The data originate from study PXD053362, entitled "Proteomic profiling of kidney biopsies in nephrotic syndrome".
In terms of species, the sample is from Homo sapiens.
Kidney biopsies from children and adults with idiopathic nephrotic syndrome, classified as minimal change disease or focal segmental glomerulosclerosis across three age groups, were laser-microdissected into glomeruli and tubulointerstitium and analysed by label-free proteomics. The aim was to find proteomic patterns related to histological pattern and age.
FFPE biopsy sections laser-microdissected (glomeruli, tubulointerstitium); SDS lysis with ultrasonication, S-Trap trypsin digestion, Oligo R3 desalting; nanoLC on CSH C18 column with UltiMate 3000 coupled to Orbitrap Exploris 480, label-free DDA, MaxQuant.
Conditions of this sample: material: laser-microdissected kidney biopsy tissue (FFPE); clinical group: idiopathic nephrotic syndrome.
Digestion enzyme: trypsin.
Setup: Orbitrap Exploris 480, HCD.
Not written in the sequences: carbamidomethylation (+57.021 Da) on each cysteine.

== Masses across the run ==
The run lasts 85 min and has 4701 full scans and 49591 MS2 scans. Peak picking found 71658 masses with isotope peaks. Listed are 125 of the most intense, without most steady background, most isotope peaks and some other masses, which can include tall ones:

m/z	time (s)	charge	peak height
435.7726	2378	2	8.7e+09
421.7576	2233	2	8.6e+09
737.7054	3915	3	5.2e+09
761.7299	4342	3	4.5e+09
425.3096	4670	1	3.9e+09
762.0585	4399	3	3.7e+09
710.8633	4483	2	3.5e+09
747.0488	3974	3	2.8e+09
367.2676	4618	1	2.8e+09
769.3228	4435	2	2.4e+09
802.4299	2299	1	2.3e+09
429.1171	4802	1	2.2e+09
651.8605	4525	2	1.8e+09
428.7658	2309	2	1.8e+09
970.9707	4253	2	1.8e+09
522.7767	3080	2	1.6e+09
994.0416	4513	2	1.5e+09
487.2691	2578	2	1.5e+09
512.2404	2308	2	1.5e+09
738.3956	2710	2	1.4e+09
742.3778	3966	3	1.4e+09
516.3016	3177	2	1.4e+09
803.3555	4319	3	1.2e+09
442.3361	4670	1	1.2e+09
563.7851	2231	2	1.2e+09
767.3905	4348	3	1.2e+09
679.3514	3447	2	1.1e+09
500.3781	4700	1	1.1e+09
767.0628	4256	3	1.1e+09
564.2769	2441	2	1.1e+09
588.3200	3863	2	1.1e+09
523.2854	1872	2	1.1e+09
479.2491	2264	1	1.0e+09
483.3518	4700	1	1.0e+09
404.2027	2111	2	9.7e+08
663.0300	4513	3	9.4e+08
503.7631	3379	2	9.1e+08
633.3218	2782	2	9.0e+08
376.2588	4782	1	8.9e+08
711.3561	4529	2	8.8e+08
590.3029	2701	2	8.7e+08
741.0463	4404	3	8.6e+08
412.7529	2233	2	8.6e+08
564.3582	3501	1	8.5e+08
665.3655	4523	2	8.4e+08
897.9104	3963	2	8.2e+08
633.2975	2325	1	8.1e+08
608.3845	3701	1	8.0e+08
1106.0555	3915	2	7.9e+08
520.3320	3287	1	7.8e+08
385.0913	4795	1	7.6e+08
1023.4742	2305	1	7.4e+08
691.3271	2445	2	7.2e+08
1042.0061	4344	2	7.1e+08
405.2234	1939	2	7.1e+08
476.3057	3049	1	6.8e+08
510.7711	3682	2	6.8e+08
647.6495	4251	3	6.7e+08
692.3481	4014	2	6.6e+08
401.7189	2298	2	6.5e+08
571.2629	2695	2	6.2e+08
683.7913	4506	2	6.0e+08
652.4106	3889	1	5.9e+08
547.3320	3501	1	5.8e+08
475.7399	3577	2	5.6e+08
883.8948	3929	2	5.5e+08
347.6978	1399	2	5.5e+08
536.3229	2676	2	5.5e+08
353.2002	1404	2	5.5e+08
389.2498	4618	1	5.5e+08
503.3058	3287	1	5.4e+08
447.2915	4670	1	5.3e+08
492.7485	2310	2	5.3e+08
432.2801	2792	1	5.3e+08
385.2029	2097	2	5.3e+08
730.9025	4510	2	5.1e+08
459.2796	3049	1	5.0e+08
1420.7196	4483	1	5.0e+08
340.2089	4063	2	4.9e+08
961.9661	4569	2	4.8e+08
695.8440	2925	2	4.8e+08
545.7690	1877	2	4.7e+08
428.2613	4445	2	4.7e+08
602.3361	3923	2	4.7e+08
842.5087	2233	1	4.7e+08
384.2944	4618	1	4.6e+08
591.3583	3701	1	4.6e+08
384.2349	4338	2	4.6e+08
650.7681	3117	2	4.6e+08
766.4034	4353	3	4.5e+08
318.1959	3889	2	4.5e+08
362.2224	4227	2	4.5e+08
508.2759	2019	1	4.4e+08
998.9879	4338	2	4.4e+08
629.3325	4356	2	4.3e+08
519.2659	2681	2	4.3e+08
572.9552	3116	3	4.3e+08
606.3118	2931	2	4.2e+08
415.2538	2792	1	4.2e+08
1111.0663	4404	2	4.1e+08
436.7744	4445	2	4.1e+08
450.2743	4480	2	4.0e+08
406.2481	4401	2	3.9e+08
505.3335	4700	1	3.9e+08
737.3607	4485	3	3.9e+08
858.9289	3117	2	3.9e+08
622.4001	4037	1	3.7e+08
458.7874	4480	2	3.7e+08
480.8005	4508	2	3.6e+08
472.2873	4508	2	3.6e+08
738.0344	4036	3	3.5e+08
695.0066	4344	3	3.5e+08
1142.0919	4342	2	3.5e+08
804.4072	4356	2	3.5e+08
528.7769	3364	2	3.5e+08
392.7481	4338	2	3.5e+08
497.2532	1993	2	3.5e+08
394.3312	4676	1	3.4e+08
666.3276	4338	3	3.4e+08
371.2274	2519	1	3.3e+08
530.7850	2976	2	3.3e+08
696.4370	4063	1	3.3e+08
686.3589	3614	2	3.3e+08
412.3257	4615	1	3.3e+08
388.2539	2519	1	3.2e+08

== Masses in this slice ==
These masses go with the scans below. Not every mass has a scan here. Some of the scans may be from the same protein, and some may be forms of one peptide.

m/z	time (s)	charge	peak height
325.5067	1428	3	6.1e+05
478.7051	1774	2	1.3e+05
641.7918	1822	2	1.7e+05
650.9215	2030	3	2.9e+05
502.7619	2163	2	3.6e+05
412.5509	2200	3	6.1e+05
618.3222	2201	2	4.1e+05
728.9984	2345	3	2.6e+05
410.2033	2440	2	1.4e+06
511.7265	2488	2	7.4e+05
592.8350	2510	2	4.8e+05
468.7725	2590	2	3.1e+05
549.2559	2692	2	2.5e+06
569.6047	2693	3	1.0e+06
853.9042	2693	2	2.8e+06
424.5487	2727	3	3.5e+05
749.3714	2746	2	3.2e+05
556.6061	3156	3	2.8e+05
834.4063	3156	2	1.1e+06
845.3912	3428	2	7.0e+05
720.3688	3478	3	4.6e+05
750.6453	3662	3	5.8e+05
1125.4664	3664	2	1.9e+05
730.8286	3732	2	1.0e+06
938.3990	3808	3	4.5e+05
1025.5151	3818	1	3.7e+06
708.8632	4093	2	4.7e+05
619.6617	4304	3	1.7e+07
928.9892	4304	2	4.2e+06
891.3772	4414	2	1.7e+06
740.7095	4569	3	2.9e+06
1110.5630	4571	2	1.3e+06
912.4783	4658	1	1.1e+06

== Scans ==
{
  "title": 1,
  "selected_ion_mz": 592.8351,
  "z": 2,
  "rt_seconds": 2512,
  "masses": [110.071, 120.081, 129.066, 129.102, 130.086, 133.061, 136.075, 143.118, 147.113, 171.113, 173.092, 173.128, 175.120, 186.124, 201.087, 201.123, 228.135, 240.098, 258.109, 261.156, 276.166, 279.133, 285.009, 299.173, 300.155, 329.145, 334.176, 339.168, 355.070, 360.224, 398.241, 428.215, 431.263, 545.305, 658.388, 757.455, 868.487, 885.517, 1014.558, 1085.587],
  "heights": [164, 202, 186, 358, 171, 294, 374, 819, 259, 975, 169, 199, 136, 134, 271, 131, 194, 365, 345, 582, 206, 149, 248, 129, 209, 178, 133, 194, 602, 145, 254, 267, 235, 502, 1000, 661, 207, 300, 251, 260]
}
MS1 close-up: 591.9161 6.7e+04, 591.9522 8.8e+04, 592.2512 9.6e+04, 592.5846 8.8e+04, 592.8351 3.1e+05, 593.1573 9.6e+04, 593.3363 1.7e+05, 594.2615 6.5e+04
Rank 1: VAEQVLNAVNK [firm, 99%]
Fragment assignments: y1 = 147.113, y2 = 261.156, y3 = 360.224, y4 = 431.263, y5 = 545.305, y6 = 658.388, y7 = 757.455, y8 = 885.517, y9 = 1014.558, y10 = 1085.587, b2 = 171.113, b3 = 300.155, b4 = 428.215, y1-H2O = 129.102, y1-NH3 = 130.086, y8-NH3 = 868.487, a2 = 143.118, internal AE-CO = 173.092, internal AE = 201.087, internal QV = 228.135, internal EQ-H2O = 240.098, internal EQ = 258.109, internal LNA = 299.173, internal AEQ = 329.145, internal VLNA = 398.241

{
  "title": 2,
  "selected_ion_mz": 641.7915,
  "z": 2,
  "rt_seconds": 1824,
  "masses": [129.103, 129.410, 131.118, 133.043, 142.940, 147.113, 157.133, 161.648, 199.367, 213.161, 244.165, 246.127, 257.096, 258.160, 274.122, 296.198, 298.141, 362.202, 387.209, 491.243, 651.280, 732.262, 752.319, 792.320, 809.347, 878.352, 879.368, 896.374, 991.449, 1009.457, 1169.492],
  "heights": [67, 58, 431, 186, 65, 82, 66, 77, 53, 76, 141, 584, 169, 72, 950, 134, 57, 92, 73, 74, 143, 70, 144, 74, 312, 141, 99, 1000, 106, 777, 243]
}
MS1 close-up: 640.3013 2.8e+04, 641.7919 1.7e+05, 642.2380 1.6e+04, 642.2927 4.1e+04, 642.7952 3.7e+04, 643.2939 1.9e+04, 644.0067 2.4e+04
Rank 1: ICLSGTCENTK [firm, 99%]
Fragment assignments: y1 = 147.113, y3 = 362.202, y4 = 491.243, y5 = 651.280, y6 = 752.319, y7 = 809.347, y8 = 896.374, y9 = 1009.457, y10 = 1169.492, b2 = 274.122, b3 = 387.209, y1-H2O = 129.103, y7-NH3 = 792.320, y8-H2O = 878.352, y8-NH3 = 879.368, y9-H2O = 991.449, a2 = 246.127, imm C(cam) = 133.043

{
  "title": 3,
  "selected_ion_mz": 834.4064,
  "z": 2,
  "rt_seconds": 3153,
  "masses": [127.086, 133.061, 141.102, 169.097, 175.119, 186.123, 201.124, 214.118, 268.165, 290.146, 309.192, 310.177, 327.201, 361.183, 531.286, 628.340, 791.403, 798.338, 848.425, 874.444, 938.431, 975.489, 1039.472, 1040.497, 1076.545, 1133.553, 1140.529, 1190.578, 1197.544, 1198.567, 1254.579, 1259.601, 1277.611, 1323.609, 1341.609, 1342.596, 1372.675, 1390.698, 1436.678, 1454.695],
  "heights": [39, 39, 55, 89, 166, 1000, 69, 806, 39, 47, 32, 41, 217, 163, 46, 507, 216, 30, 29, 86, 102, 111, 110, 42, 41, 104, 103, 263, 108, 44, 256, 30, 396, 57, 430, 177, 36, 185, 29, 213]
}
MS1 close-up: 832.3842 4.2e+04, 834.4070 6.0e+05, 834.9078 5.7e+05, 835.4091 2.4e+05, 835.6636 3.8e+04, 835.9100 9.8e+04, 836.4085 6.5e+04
Rank 1: NVLSGGTTM(ox)YPGIADR [firm, 99%]
Fragment assignments: y1 = 175.119, y2 = 290.146, y3 = 361.183, y5 = 531.286, y6 = 628.340, y7 = 791.403, y8 = 938.431, y9 = 1039.472, y10 = 1140.529, y11 = 1197.544, y12 = 1254.579, y13 = 1341.609, y14 = 1454.695, b2 = 214.118, b3 = 327.201, y8-CH4SO = 874.444, y9-CH4SO = 975.489, y11-CH4SO = 1133.553, y12-CH4SO = 1190.578, y13-CH4SO = 1277.611, y13-H2O = 1323.609, y14-CH4SO = 1390.698, y14-H2O = 1436.678, b3-H2O = 309.192, b3-NH3 = 310.177, a2 = 186.123, internal LS = 201.124, internal PGI = 268.165

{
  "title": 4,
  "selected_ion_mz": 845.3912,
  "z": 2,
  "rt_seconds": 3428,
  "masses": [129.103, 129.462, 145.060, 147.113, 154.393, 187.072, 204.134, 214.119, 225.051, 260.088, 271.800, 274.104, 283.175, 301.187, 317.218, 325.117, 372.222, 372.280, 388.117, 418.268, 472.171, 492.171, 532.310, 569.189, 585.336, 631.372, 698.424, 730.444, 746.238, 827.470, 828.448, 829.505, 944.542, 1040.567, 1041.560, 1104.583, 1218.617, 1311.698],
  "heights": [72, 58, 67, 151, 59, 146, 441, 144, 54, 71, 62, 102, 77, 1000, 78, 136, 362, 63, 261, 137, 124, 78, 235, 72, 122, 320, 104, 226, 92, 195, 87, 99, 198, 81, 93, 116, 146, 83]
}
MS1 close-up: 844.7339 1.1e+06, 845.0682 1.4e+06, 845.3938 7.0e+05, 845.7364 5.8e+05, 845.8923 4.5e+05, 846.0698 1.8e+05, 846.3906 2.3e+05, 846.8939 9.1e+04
Rank 1: (pyro)-QSSGENCDVVVNTLGK [firm, 99%]
Fragment assignments: y1 = 147.113, y2 = 204.134, y3 = 317.218, y4 = 418.268, y5 = 532.310, y6 = 631.372, y7 = 730.444, y8 = 829.505, y9 = 944.542, y10 = 1104.583, y11 = 1218.617, b5 = 472.171, b7 = 746.238, y1-H2O = 129.103, b4-H2O = 325.117, b6-NH3 = 569.189, internal SG = 145.060, internal GE = 187.072, internal VN = 214.119, internal SGE = 274.104
Apparently also in the isolation window: EEM(ox)SQLTGQNSGDVNVEINVAPGK, charge 3, m/z 844.73; its peaks: y3 = 301.187, y4 = 372.222, y6 = 585.336, y7 = 698.424, y13 = 1311.698

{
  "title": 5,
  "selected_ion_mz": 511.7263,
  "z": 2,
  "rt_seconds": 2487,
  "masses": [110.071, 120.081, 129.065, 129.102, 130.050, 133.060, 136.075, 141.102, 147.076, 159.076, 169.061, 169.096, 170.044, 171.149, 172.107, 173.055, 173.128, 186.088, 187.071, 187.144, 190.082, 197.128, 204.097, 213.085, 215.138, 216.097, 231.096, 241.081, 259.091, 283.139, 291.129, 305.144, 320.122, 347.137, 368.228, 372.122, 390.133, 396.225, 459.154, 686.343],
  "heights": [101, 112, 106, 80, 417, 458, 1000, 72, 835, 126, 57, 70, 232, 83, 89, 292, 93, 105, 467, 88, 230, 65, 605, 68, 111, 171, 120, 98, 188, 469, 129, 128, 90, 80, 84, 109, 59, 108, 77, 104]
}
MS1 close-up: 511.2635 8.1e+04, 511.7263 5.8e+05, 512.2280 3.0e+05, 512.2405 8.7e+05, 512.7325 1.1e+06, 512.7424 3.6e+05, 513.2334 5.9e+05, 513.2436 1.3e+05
Rank 1: EEMSQLTGQ [firm, 99%]
Fragment assignments: y1 = 147.076, y2 = 204.097, y3 = 305.144, b2 = 259.091, b3 = 390.133, y1-H2O = 129.065, y1-NH3 = 130.050, y2-H2O = 186.088, y2-NH3 = 187.071, b2-H2O = 241.081, b3-H2O = 372.122, b4-H2O = 459.154, a2 = 231.096, internal MSQ = 347.137

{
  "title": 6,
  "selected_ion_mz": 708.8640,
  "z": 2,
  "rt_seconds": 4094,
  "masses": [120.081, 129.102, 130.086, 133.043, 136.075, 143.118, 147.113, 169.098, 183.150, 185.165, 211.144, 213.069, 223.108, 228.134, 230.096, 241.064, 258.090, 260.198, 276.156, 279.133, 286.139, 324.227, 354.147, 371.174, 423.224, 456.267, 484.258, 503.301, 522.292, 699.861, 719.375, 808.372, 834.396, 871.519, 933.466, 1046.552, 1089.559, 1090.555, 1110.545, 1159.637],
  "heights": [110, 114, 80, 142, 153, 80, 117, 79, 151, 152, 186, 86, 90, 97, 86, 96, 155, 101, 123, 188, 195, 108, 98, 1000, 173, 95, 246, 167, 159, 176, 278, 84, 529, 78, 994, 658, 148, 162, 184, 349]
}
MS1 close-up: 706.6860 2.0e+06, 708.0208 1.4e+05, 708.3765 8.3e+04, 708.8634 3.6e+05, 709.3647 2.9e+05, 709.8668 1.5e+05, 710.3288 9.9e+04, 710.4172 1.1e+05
Rank 1: unidentified

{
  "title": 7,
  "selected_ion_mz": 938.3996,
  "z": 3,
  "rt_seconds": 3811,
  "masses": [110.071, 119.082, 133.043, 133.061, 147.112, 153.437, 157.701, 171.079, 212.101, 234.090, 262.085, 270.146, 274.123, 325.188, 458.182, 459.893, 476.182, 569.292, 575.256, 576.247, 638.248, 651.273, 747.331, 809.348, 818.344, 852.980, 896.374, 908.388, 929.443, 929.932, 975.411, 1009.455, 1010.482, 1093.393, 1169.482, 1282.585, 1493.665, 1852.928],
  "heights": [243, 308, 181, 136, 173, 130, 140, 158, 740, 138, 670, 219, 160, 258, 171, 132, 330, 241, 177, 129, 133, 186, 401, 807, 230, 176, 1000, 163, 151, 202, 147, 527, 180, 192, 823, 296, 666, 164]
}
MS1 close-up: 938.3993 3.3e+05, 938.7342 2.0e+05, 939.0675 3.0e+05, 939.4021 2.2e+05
Against scan 2, this peptide measures about 1530.61 Da heavier. Recurring here: that scan's y1, y5, y7, y8, y9 and y10.
Rank 1: TCVDVNECDLNPNICLSGTCENTK [firm, 99%]
Fragment assignments: y1 = 147.112, y5 = 651.273, y7 = 809.348, y8 = 896.374, y9 = 1009.455, y10 = 1169.482, y11 = 1282.585, y13 = 1493.665, y13++ = 747.331, b2 = 262.085, b4 = 476.182, b5 = 575.256, b7 = 818.344, b9 = 1093.393, y10-H2O++ = 576.247, a2 = 234.090, internal NP = 212.101, internal IC = 274.123, internal LNP = 325.188, imm C(cam) = 133.043

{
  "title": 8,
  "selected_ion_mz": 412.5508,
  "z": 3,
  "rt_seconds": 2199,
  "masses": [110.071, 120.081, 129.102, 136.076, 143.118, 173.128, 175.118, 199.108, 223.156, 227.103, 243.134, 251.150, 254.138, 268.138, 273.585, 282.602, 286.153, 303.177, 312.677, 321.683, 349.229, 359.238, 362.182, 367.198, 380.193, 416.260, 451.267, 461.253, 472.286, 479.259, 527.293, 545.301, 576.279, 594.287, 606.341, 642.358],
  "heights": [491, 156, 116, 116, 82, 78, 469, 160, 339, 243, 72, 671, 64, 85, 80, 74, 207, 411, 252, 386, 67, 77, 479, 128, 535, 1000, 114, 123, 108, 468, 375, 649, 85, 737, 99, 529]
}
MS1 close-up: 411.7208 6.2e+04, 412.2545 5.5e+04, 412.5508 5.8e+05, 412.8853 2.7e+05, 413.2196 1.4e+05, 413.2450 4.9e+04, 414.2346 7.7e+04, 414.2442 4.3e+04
Rank 1: HVEIDPEIQR [firm, 99%]
Fragment assignments: y1 = 175.118, y2 = 303.177, y3 = 416.260, y4 = 545.301, y5 = 642.358, y5++ = 321.683, b4 = 479.259, b5 = 594.287, y2-NH3 = 286.153, y4-H2O = 527.293, y5-H2O++ = 312.677, b4-H2O = 461.253, b5-H2O = 576.279, a4 = 451.267, internal PE-CO = 199.108, internal PE = 227.103, internal EI = 243.134, imm H = 110.071

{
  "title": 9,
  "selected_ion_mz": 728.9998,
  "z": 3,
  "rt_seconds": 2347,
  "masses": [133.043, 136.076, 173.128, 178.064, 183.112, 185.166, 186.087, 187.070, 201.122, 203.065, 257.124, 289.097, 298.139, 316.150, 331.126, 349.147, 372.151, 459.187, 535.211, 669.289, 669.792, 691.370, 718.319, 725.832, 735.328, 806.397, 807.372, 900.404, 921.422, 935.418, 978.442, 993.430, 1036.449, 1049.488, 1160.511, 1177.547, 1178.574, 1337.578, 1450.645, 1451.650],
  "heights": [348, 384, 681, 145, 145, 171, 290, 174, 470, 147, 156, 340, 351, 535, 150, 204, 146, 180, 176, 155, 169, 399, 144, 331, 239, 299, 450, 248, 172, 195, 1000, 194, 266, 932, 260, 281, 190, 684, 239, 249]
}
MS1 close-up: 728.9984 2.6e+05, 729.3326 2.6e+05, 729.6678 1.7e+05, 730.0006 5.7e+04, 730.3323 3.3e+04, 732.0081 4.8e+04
Rank 1: LSDAGQYLCQAGDDSNSNK(me)K [fair, 75%]; or LSDAGQYLCQAGDDSNSNKK(me) [speculative, 5%]
The site of the modification is ambiguous.
Fragment assignments under the best match: y6 = 691.370, y7 = 806.397, y8 = 921.422, y9 = 978.442, y10 = 1049.488, y11 = 1177.547, y12 = 1337.578, y12++ = 669.289, y13 = 1450.645, y13++ = 725.832, y14++ = 807.372, y17++ = 935.418, y19++ = 1036.449, b2 = 201.122, b3 = 316.150, b7 = 735.328, y11-NH3 = 1160.511, b2-H2O = 183.112, b3-H2O = 298.139, a2 = 173.128, internal GQ = 186.087, internal DA = 187.070, internal SD = 203.065, internal AGQ = 257.124, internal CQ = 289.097, internal SDAG = 331.126, internal GQY = 349.147, internal DAGQ = 372.151, imm C(cam) = 133.043, imm Y = 136.076, y12++ isotope = 669.792, y13 isotope = 1451.650

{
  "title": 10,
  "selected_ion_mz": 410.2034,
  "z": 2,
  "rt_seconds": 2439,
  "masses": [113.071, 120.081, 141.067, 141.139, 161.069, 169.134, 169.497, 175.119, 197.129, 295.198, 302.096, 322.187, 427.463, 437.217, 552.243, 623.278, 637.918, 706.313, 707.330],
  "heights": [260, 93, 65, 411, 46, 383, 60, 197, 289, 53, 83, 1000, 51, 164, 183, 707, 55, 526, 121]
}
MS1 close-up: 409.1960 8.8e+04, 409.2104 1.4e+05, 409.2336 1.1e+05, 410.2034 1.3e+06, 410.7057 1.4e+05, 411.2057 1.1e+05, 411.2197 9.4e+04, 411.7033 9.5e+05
Rank 1: PVGEDFR [good, 95%]
Fragment assignments: y1 = 175.119, y2 = 322.187, y3 = 437.217, y5 = 623.278, b2 = 197.129, a2 = 169.134, internal GED = 302.096, imm F = 120.081

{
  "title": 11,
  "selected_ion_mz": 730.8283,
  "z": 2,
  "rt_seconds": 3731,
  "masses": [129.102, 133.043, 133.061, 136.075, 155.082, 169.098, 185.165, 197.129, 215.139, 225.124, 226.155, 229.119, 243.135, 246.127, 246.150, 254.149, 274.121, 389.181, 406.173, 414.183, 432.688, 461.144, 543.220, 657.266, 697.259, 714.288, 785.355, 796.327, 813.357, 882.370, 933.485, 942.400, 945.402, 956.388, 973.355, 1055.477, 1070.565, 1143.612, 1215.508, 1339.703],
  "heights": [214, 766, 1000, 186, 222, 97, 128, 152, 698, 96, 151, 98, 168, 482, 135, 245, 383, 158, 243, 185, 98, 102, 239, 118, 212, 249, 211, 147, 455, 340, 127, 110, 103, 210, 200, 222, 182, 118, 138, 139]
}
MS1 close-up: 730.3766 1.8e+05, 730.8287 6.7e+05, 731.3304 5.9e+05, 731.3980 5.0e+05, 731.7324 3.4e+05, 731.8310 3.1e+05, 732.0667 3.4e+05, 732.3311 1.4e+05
Rank 1: EIPGVCENGVCIN [fair, 80%]
Fragment assignments: y1 = 133.061, y3 = 406.173, b2 = 243.135, b7 = 785.355, b10 = 1055.477, b11 = 1215.508, y2-NH3 = 229.119, b2-H2O = 225.124, b8-NH3 = 882.370, a2 = 215.139, internal PGV = 254.149, internal CENG = 461.144, internal PGVCE = 543.220, internal PGVCEN = 657.266, imm C(cam) = 133.043

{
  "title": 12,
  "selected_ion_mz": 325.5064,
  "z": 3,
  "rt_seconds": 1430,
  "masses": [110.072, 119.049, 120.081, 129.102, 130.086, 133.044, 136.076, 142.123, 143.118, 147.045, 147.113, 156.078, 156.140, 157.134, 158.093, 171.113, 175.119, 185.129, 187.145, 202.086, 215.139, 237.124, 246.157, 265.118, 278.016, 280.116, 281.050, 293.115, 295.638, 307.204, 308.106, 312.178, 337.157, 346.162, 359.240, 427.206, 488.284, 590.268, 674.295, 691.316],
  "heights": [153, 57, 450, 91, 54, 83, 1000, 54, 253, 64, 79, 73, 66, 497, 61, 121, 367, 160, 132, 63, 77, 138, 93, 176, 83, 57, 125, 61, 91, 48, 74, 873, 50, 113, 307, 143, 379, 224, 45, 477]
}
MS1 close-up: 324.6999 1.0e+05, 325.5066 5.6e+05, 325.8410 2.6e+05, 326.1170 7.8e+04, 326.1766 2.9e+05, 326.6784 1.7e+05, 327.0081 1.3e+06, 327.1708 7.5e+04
Rank 1: VALTYDHR [firm, 99%]
Fragment assignments: y1 = 175.119, y2 = 312.178, y3 = 427.206, y4 = 590.268, y4++ = 295.638, y5 = 691.316, y5++ = 346.162, b2 = 171.113, y1-NH3 = 158.093, y5-NH3 = 674.295, y5-H2O++ = 337.157, a2 = 143.118, internal AL-CO = 157.134, internal AL = 185.129, internal LT-CO = 187.145, internal LT = 215.139, internal TY-CO = 237.124, internal TY = 265.118, imm H = 110.072, imm Y = 136.076

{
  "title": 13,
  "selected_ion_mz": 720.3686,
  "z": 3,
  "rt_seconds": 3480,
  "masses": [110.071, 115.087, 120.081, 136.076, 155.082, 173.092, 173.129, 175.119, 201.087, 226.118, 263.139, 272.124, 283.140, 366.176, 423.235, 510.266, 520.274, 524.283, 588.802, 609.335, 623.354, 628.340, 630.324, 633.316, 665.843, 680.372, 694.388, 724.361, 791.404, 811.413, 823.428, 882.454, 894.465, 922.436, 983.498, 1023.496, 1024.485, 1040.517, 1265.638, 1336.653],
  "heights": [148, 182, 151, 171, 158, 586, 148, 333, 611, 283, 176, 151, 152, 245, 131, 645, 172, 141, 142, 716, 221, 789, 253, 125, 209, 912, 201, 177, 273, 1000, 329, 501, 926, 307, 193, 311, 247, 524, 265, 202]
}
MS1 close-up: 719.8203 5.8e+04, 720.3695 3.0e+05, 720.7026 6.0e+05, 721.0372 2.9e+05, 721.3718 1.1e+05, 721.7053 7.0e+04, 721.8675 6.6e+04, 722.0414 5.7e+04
Rank 1: AEATTLHVAPQGTAMAVSTFR [firm, 99%]
Fragment assignments: y1 = 175.119, y3 = 423.235, y4 = 510.266, y5 = 609.335, y6 = 680.372, y7 = 811.413, y8 = 882.454, y9 = 983.498, y10 = 1040.517, y12 = 1265.638, y12++ = 633.316, y13 = 1336.653, b2 = 201.087, b3 = 272.124, b7 = 724.361, b8 = 823.428, b9 = 894.465, b12++ = 588.802, y10-NH3 = 1023.496, b13-H2O++ = 630.324, b14-H2O++ = 665.843, a2 = 173.092, internal PQ = 226.118, internal PQG = 283.140, imm H = 110.071, imm F = 120.081

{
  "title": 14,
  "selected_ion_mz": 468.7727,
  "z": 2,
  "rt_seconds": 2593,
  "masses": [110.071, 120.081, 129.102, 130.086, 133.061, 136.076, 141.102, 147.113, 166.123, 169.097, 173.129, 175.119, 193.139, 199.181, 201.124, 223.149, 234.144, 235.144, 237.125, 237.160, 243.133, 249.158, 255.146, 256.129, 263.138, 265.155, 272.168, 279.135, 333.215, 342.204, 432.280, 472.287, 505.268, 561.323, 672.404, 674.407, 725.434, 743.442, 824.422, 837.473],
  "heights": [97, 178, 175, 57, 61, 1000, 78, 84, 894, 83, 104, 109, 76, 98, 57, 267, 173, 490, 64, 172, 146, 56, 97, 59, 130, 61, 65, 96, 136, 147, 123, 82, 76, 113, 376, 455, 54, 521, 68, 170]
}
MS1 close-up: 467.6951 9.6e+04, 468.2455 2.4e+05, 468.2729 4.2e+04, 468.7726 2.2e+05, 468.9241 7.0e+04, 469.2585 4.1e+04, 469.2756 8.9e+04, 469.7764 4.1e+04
Rank 1: VYLEVVSK [firm, 99%]
Fragment assignments: y1 = 147.113, y2 = 234.144, y3 = 333.215, y4 = 432.280, y5 = 561.323, y6 = 674.407, y7 = 837.473, b2 = 263.138, b4 = 505.268, y1-H2O = 129.102, y1-NH3 = 130.086, a2 = 235.144, internal LE = 243.133, internal LEV = 342.204, imm Y = 136.076

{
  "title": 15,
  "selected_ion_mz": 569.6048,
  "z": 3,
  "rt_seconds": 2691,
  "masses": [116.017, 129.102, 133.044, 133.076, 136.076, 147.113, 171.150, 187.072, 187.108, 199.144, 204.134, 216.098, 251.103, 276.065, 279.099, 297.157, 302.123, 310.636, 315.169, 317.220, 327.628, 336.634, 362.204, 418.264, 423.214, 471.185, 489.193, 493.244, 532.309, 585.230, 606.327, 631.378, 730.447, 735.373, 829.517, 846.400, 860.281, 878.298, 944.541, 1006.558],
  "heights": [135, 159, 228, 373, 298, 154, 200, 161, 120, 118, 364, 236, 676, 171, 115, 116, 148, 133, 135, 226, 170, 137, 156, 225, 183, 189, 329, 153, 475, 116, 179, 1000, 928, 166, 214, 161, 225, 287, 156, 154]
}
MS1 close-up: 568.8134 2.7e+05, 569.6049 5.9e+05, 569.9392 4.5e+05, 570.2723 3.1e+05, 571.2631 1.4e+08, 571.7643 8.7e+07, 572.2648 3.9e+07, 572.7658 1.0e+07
Compared with scan 4, this peptide measures about 17.02 Da heavier. Shared peaks include scan 4's y2, y3, y4, y5, y6, y7, y8 and y9. Shifted by that mass: that scan's b5 to 489.193.
Rank 1: QSSGENCDVVVNTLGK [firm, 99%]
Fragment assignments: y1 = 147.113, y2 = 204.134, y3 = 317.220, y4 = 418.264, y5 = 532.309, y6 = 631.378, y7 = 730.447, y8 = 829.517, y9 = 944.541, b2 = 216.098, b5 = 489.193, b8 = 878.298, y1-H2O = 129.102, y2-NH3 = 187.108, b5-H2O = 471.185, b6-H2O = 585.230, b8-H2O = 860.281, internal VV-CO = 171.150, internal GE = 187.072, internal VV = 199.144, internal CD = 276.065, internal VNT-H2O = 297.157, internal VNT = 315.169, imm C(cam) = 133.044

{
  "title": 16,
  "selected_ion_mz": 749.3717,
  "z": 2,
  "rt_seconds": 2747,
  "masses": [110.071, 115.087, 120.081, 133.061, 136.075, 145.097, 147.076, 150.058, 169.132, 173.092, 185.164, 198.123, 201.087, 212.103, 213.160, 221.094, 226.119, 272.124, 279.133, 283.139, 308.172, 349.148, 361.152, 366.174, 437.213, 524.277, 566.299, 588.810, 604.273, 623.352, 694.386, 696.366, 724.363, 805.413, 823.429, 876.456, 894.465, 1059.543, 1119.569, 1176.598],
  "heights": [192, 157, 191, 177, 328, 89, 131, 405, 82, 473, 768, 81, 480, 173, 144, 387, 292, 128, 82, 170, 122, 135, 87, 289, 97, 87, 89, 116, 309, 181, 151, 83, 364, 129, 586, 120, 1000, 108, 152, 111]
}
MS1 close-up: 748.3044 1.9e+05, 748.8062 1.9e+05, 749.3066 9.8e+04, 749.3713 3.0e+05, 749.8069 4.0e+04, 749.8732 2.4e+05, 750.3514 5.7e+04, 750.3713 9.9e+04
Against scan 13, the neutral mass is about 661.36 Da lighter. The peaks in common include scan 13's b2, b3, b7, b8, b9 and b12++. Shifted by that mass: that scan's y7 to 150.058 (y1 here), y8 to 221.094 (y2 here), y12 to 604.273 (y6 here).
Rank 1: AEATTLHVAPQGTAM [firm, 99%]
Fragment assignments: y1 = 150.058, y2 = 221.094, y6 = 604.273, b2 = 201.087, b3 = 272.124, b7 = 724.363, b8 = 823.429, b9 = 894.465, b11 = 1119.569, b12 = 1176.598, b12++ = 588.810, y4-H2O = 361.152, b8-H2O = 805.413, b9-H2O = 876.456, a2 = 173.092, a7 = 696.366, internal PQ-CO = 198.123, internal PQ = 226.119, internal PQG = 283.139, internal HVA = 308.172, imm H = 110.071

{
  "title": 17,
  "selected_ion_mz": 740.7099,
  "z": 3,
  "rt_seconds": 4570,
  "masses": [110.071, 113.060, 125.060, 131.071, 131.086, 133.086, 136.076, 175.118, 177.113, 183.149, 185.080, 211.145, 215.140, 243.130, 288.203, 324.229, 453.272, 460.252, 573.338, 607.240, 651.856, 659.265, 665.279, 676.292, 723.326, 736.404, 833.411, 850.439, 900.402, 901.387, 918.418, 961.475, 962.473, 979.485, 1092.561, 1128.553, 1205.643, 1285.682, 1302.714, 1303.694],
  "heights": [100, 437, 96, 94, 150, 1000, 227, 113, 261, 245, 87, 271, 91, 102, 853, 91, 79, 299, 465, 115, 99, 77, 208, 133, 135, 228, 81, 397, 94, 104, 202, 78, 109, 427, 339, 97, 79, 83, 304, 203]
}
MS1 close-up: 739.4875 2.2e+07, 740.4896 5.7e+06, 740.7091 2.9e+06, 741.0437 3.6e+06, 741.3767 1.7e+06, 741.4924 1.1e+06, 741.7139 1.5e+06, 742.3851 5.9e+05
Rank 1: TSTGTNNLEPLLENYIGDLR [firm, 99%]
Fragment assignments: y1 = 175.118, y2 = 288.203, y4 = 460.252, y5 = 573.338, y6 = 736.404, y7 = 850.439, y8 = 979.485, y9 = 1092.561, y10 = 1205.643, y11 = 1302.714, y11++ = 651.856, b7 = 676.292, b9 = 918.418, b11 = 1128.553, y7-NH3 = 833.411, y8-H2O = 961.475, y8-NH3 = 962.473, y11-NH3 = 1285.682, b7-NH3 = 659.265, b9-H2O = 900.402, b9-NH3 = 901.387, internal PL-CO = 183.149, internal PL = 211.145, internal PLL = 324.229, internal LEPL = 453.272, imm Y = 136.076

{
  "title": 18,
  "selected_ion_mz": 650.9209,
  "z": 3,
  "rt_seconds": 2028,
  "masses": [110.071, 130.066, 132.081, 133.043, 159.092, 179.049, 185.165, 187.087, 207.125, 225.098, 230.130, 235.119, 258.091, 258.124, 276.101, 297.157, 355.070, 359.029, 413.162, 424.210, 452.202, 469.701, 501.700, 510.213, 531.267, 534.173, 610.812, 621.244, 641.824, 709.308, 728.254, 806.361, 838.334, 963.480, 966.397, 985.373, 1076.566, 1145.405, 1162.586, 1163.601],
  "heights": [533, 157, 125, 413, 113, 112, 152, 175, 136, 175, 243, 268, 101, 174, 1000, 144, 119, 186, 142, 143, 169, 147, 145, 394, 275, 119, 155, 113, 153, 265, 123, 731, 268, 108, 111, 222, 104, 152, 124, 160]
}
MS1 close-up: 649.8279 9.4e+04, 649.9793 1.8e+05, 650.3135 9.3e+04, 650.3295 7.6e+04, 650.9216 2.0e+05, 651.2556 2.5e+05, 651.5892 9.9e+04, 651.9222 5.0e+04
Rank 1: AWGHPCEM(ox)CPAQPHPC [good, 95%]
Fragment assignments: y1 = 179.049, y2 = 276.101, y3 = 413.162, y4 = 510.213, y6 = 709.308, y7 = 806.361, y8 = 966.397, b2 = 258.124, b4 = 452.202, b7 = 838.334, b8 = 985.373, b9 = 1145.405, y2-H2O = 258.091, y5-NH3 = 621.244, a2 = 230.130, a4 = 424.210, internal HP-CO = 207.125, internal HP = 235.119, internal PAQ = 297.157, internal PAQPH = 531.267, internal PCEM(ox) = 534.173, imm H = 110.071, imm C(cam) = 133.043, imm W = 159.092

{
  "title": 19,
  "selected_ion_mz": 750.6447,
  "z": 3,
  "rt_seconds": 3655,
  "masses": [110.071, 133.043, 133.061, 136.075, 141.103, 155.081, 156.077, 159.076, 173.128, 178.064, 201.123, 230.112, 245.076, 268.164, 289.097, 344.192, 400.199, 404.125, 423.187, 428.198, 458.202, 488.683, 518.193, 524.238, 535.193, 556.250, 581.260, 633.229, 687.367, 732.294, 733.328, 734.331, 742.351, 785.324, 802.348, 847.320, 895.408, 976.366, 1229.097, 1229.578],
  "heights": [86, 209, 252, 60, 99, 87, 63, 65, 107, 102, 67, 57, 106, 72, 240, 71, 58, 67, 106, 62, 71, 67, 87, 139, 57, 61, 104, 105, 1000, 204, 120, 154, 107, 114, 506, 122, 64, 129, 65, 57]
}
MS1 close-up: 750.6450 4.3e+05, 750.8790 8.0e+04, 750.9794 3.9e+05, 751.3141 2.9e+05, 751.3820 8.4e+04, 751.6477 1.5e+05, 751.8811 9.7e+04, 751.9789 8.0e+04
Rank 1: TGACQDVDECQAIPGLCQGGN [good, 95%]
Fragment assignments: y1 = 133.061, y5 = 535.193, y8 = 802.348, b2 = 159.076, b3 = 230.112, b6 = 633.229, b7 = 732.294, b8 = 847.320, b9 = 976.366, y8-NH3 = 785.324, internal IPG = 268.164, internal GAC = 289.097, internal CQD = 404.125, internal PGLC = 428.198, internal PGLCQ = 556.250, imm C(cam) = 133.043

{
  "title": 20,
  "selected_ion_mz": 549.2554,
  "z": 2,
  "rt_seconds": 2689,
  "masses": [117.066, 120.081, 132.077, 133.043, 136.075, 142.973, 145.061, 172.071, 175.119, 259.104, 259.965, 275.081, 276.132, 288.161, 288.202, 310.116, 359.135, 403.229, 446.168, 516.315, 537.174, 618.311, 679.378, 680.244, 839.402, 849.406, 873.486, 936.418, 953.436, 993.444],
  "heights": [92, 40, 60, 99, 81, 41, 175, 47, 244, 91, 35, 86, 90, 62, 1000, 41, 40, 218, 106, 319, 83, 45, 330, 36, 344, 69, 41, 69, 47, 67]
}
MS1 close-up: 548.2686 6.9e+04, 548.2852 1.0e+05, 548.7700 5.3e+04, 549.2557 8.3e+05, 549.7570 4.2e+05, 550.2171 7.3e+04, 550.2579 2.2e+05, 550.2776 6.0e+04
Rank 1: SGNCYLDIR [firm, 99%]
Fragment assignments: y1 = 175.119, y2 = 288.202, y3 = 403.229, y4 = 516.315, y5 = 679.378, y6 = 839.402, b2 = 145.061, b3 = 259.104, y7-NH3 = 936.418, y8-NH3 = 993.444, a2 = 117.066, internal GN = 172.071, internal NC = 275.081, imm C(cam) = 133.043, imm Y = 136.075

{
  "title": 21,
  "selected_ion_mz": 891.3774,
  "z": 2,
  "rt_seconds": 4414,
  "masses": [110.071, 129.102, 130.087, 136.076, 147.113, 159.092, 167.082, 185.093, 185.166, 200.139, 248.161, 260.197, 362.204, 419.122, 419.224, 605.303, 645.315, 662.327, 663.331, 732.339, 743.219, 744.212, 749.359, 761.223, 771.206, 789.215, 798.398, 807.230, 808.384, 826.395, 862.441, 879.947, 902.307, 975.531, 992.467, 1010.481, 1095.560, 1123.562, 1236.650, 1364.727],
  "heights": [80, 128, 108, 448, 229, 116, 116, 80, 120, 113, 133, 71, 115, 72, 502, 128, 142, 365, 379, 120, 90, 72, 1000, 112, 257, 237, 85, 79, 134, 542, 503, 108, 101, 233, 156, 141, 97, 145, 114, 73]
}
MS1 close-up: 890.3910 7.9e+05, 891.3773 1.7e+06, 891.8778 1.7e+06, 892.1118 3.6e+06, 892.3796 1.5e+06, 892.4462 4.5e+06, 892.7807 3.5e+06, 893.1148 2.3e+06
Rank 1: no reliable match

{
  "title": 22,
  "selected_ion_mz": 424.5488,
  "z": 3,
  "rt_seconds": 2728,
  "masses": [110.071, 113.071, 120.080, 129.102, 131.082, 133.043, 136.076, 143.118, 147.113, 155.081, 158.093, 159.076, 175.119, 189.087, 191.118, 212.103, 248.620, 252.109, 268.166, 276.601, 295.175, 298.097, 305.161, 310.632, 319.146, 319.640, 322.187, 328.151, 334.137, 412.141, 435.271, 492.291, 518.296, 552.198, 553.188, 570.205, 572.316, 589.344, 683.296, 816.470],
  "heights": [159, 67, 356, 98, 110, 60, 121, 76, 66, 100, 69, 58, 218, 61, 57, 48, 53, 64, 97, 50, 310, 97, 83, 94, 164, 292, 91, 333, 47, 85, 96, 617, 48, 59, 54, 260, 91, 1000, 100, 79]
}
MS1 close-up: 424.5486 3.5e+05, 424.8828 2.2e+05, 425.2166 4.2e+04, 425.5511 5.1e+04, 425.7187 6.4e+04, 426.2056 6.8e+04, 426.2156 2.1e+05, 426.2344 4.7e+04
Rank 1: GTCHNLPGLFR [firm, 99%]
Fragment assignments: y1 = 175.119, y2 = 322.187, y3 = 435.271, y4 = 492.291, y5 = 589.344, y5++ = 295.175, y7 = 816.470, b2 = 159.076, b5 = 570.205, b6 = 683.296, y1-NH3 = 158.093, y2-NH3 = 305.161, y5-NH3 = 572.316, b5-H2O = 552.198, b5-NH3 = 553.188, b5-H2O++ = 276.601, a2 = 131.082, internal PG = 155.081, internal HN = 252.109, internal LPG = 268.166, internal CH = 298.097, internal CHN = 412.141, imm H = 110.071, imm F = 120.080, imm C(cam) = 133.043

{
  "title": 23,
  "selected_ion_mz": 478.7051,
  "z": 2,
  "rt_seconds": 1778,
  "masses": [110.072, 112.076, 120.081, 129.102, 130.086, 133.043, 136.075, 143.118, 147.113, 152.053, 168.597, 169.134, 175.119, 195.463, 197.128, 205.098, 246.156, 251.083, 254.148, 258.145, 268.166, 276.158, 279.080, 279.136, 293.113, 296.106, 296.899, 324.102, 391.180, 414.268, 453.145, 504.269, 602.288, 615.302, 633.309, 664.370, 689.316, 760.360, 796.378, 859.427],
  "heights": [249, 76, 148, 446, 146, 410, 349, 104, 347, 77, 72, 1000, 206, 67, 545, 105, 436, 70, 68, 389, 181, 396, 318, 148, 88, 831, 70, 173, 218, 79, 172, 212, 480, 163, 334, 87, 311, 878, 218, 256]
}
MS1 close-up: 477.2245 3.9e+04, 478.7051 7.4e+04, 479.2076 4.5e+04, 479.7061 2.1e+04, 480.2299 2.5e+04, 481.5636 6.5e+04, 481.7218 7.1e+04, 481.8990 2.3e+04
Rank 1: CYELDEK [firm, 99%]
Fragment assignments: y1 = 147.113, y2 = 276.158, y3 = 391.180, y4 = 504.269, y5 = 633.309, y6 = 796.378, b2 = 324.102, b3 = 453.145, y1-H2O = 129.102, y1-NH3 = 130.086, y2-H2O = 258.145, y5-H2O = 615.302, a1 = 133.043, a2 = 296.106, imm Y = 136.075

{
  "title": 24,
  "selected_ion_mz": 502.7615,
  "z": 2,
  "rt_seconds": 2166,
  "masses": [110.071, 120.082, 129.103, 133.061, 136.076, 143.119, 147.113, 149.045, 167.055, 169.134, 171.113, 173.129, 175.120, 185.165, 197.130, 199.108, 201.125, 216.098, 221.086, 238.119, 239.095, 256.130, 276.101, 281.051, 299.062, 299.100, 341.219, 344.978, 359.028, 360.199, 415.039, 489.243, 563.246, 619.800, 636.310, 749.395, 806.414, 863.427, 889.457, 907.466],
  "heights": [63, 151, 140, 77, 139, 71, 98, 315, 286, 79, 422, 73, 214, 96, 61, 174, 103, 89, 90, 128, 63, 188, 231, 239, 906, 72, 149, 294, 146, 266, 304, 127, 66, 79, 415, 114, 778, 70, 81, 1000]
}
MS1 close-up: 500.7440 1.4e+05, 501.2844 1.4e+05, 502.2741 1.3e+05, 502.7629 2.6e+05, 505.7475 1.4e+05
Rank 1: PTGLFEGQR [firm, 99%]
Fragment assignments: y1 = 175.120, y3 = 360.199, y4 = 489.243, y5 = 636.310, y6 = 749.395, y7 = 806.414, y8 = 907.466, b2 = 199.108, b3 = 256.130, y8-H2O = 889.457, b3-H2O = 238.119, a2 = 171.113, imm F = 120.082

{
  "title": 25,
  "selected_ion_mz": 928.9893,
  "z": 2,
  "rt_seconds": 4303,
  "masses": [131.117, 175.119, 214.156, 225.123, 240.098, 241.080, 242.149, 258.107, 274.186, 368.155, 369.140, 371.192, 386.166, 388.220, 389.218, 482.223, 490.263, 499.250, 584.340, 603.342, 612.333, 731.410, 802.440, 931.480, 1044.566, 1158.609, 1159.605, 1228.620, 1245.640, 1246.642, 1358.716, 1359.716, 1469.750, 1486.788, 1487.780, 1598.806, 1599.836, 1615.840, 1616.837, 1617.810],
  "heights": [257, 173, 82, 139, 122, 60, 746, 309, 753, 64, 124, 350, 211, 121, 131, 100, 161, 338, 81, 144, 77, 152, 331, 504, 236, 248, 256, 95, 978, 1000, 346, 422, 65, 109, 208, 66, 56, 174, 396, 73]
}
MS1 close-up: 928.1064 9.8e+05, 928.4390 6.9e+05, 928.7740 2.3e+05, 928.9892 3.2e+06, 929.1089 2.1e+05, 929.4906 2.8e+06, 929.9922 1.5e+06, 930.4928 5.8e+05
Rank 1: IQEQISNLEAQITDVR [firm, 99%]
Fragment assignments: y1 = 175.119, y2 = 274.186, y3 = 389.218, y4 = 490.263, y5 = 603.342, y6 = 731.410, y7 = 802.440, y8 = 931.480, y9 = 1044.566, y10 = 1158.609, y11 = 1245.640, y12 = 1358.716, y13 = 1486.788, y14 = 1615.840, b2 = 242.149, b3 = 371.192, b4 = 499.250, b5 = 612.333, y11-NH3 = 1228.620, y13-NH3 = 1469.750, y14-NH3 = 1598.806, b2-NH3 = 225.123, b4-NH3 = 482.223, a2 = 214.156, a5 = 584.340, internal QE-H2O = 240.098, internal QE = 258.107, internal QEQ-H2O = 368.155, internal QEQ = 386.166, y10 isotope = 1159.605, y11 isotope = 1246.642, y12 isotope = 1359.716

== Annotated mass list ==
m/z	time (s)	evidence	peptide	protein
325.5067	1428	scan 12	VALTYDHR	DLST
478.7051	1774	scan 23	CYELDEK	VTN
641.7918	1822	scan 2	ICLSGTCENTK	FBN1
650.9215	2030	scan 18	AWGHPCEM(ox)CPAQPHPC	FBN1
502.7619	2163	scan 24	PTGLFEGQR	PGM5
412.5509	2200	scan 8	HVEIDPEIQR	KRT79 (or a close relative), a contaminant
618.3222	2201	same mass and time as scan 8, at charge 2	HVEIDPEIQR	KRT79 (or a close relative), a contaminant
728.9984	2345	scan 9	LSDAGQYLCQAGDDSNSNK(me)K (uncertain)	PIGR, if the peptide is right
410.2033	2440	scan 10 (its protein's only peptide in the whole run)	PVGEDFR	CZIB (rests on one peptide)
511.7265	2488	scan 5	EEMSQLTGQ	KRT9 (or a close relative), a contaminant
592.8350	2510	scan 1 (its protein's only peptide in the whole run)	VAEQVLNAVNK	SCPEP1 (rests on one peptide)
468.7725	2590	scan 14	VYLEVVSK	C5
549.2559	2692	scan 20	SGNCYLDIR	FBN1
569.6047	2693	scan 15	QSSGENCDVVVNTLGK	PIGR
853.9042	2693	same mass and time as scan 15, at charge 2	QSSGENCDVVVNTLGK	PIGR
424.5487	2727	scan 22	GTCHNLPGLFR	FBN1
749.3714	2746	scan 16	AEATTLHVAPQGTAM	C8G
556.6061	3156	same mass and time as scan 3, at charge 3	NVLSGGTTM(ox)YPGIADR	ACTA2 (or a close relative)
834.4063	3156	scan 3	NVLSGGTTM(ox)YPGIADR	ACTA2 (or a close relative)
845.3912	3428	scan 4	(pyro)-QSSGENCDVVVNTLGK	PIGR
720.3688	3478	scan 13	AEATTLHVAPQGTAMAVSTFR	C8G
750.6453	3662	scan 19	TGACQDVDECQAIPGLCQGGN	FBN1 (or a close relative)
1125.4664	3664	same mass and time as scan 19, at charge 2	TGACQDVDECQAIPGLCQGGN	FBN1 (or a close relative)
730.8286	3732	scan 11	EIPGVCENGVCIN (uncertain)	FBN1, if the peptide is right
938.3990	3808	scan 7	TCVDVNECDLNPNICLSGTCENTK	FBN1
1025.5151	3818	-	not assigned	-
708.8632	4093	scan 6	not assigned	-
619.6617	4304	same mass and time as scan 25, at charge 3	IQEQISNLEAQITDVR	KRT9 (or a close relative), a contaminant
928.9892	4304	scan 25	IQEQISNLEAQITDVR	KRT9 (or a close relative), a contaminant
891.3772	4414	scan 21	not assigned	-
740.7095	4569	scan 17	TSTGTNNLEPLLENYIGDLR	KRT77 (or a close relative), a contaminant
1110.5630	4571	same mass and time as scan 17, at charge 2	TSTGTNNLEPLLENYIGDLR	KRT77 (or a close relative), a contaminant
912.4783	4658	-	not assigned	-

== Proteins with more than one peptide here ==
- Scans 2, 7, 18, 19, 20 and 22: 6 peptides of Fibrillin-1 (FBN1, P35555). These scans cover residues 216-231, 241-261, 1277-1300, 1459-1469 and 1531-1539 of its 2871 residues. 1 of the peptides could also come from a close relative. Scan 11 may belong here too.
- Scans 5 and 25: 2 peptides of Keratin, type I cytoskeletal 9 (KRT9, P35527), a common contaminant. These scans cover residues 294-302 and 412-427 of its 623 residues.
- Scans 13 and 16: 2 peptides of Complement component C8 gamma chain (C8G, P07360). These scans cover residues 70-90 of its 202 residues.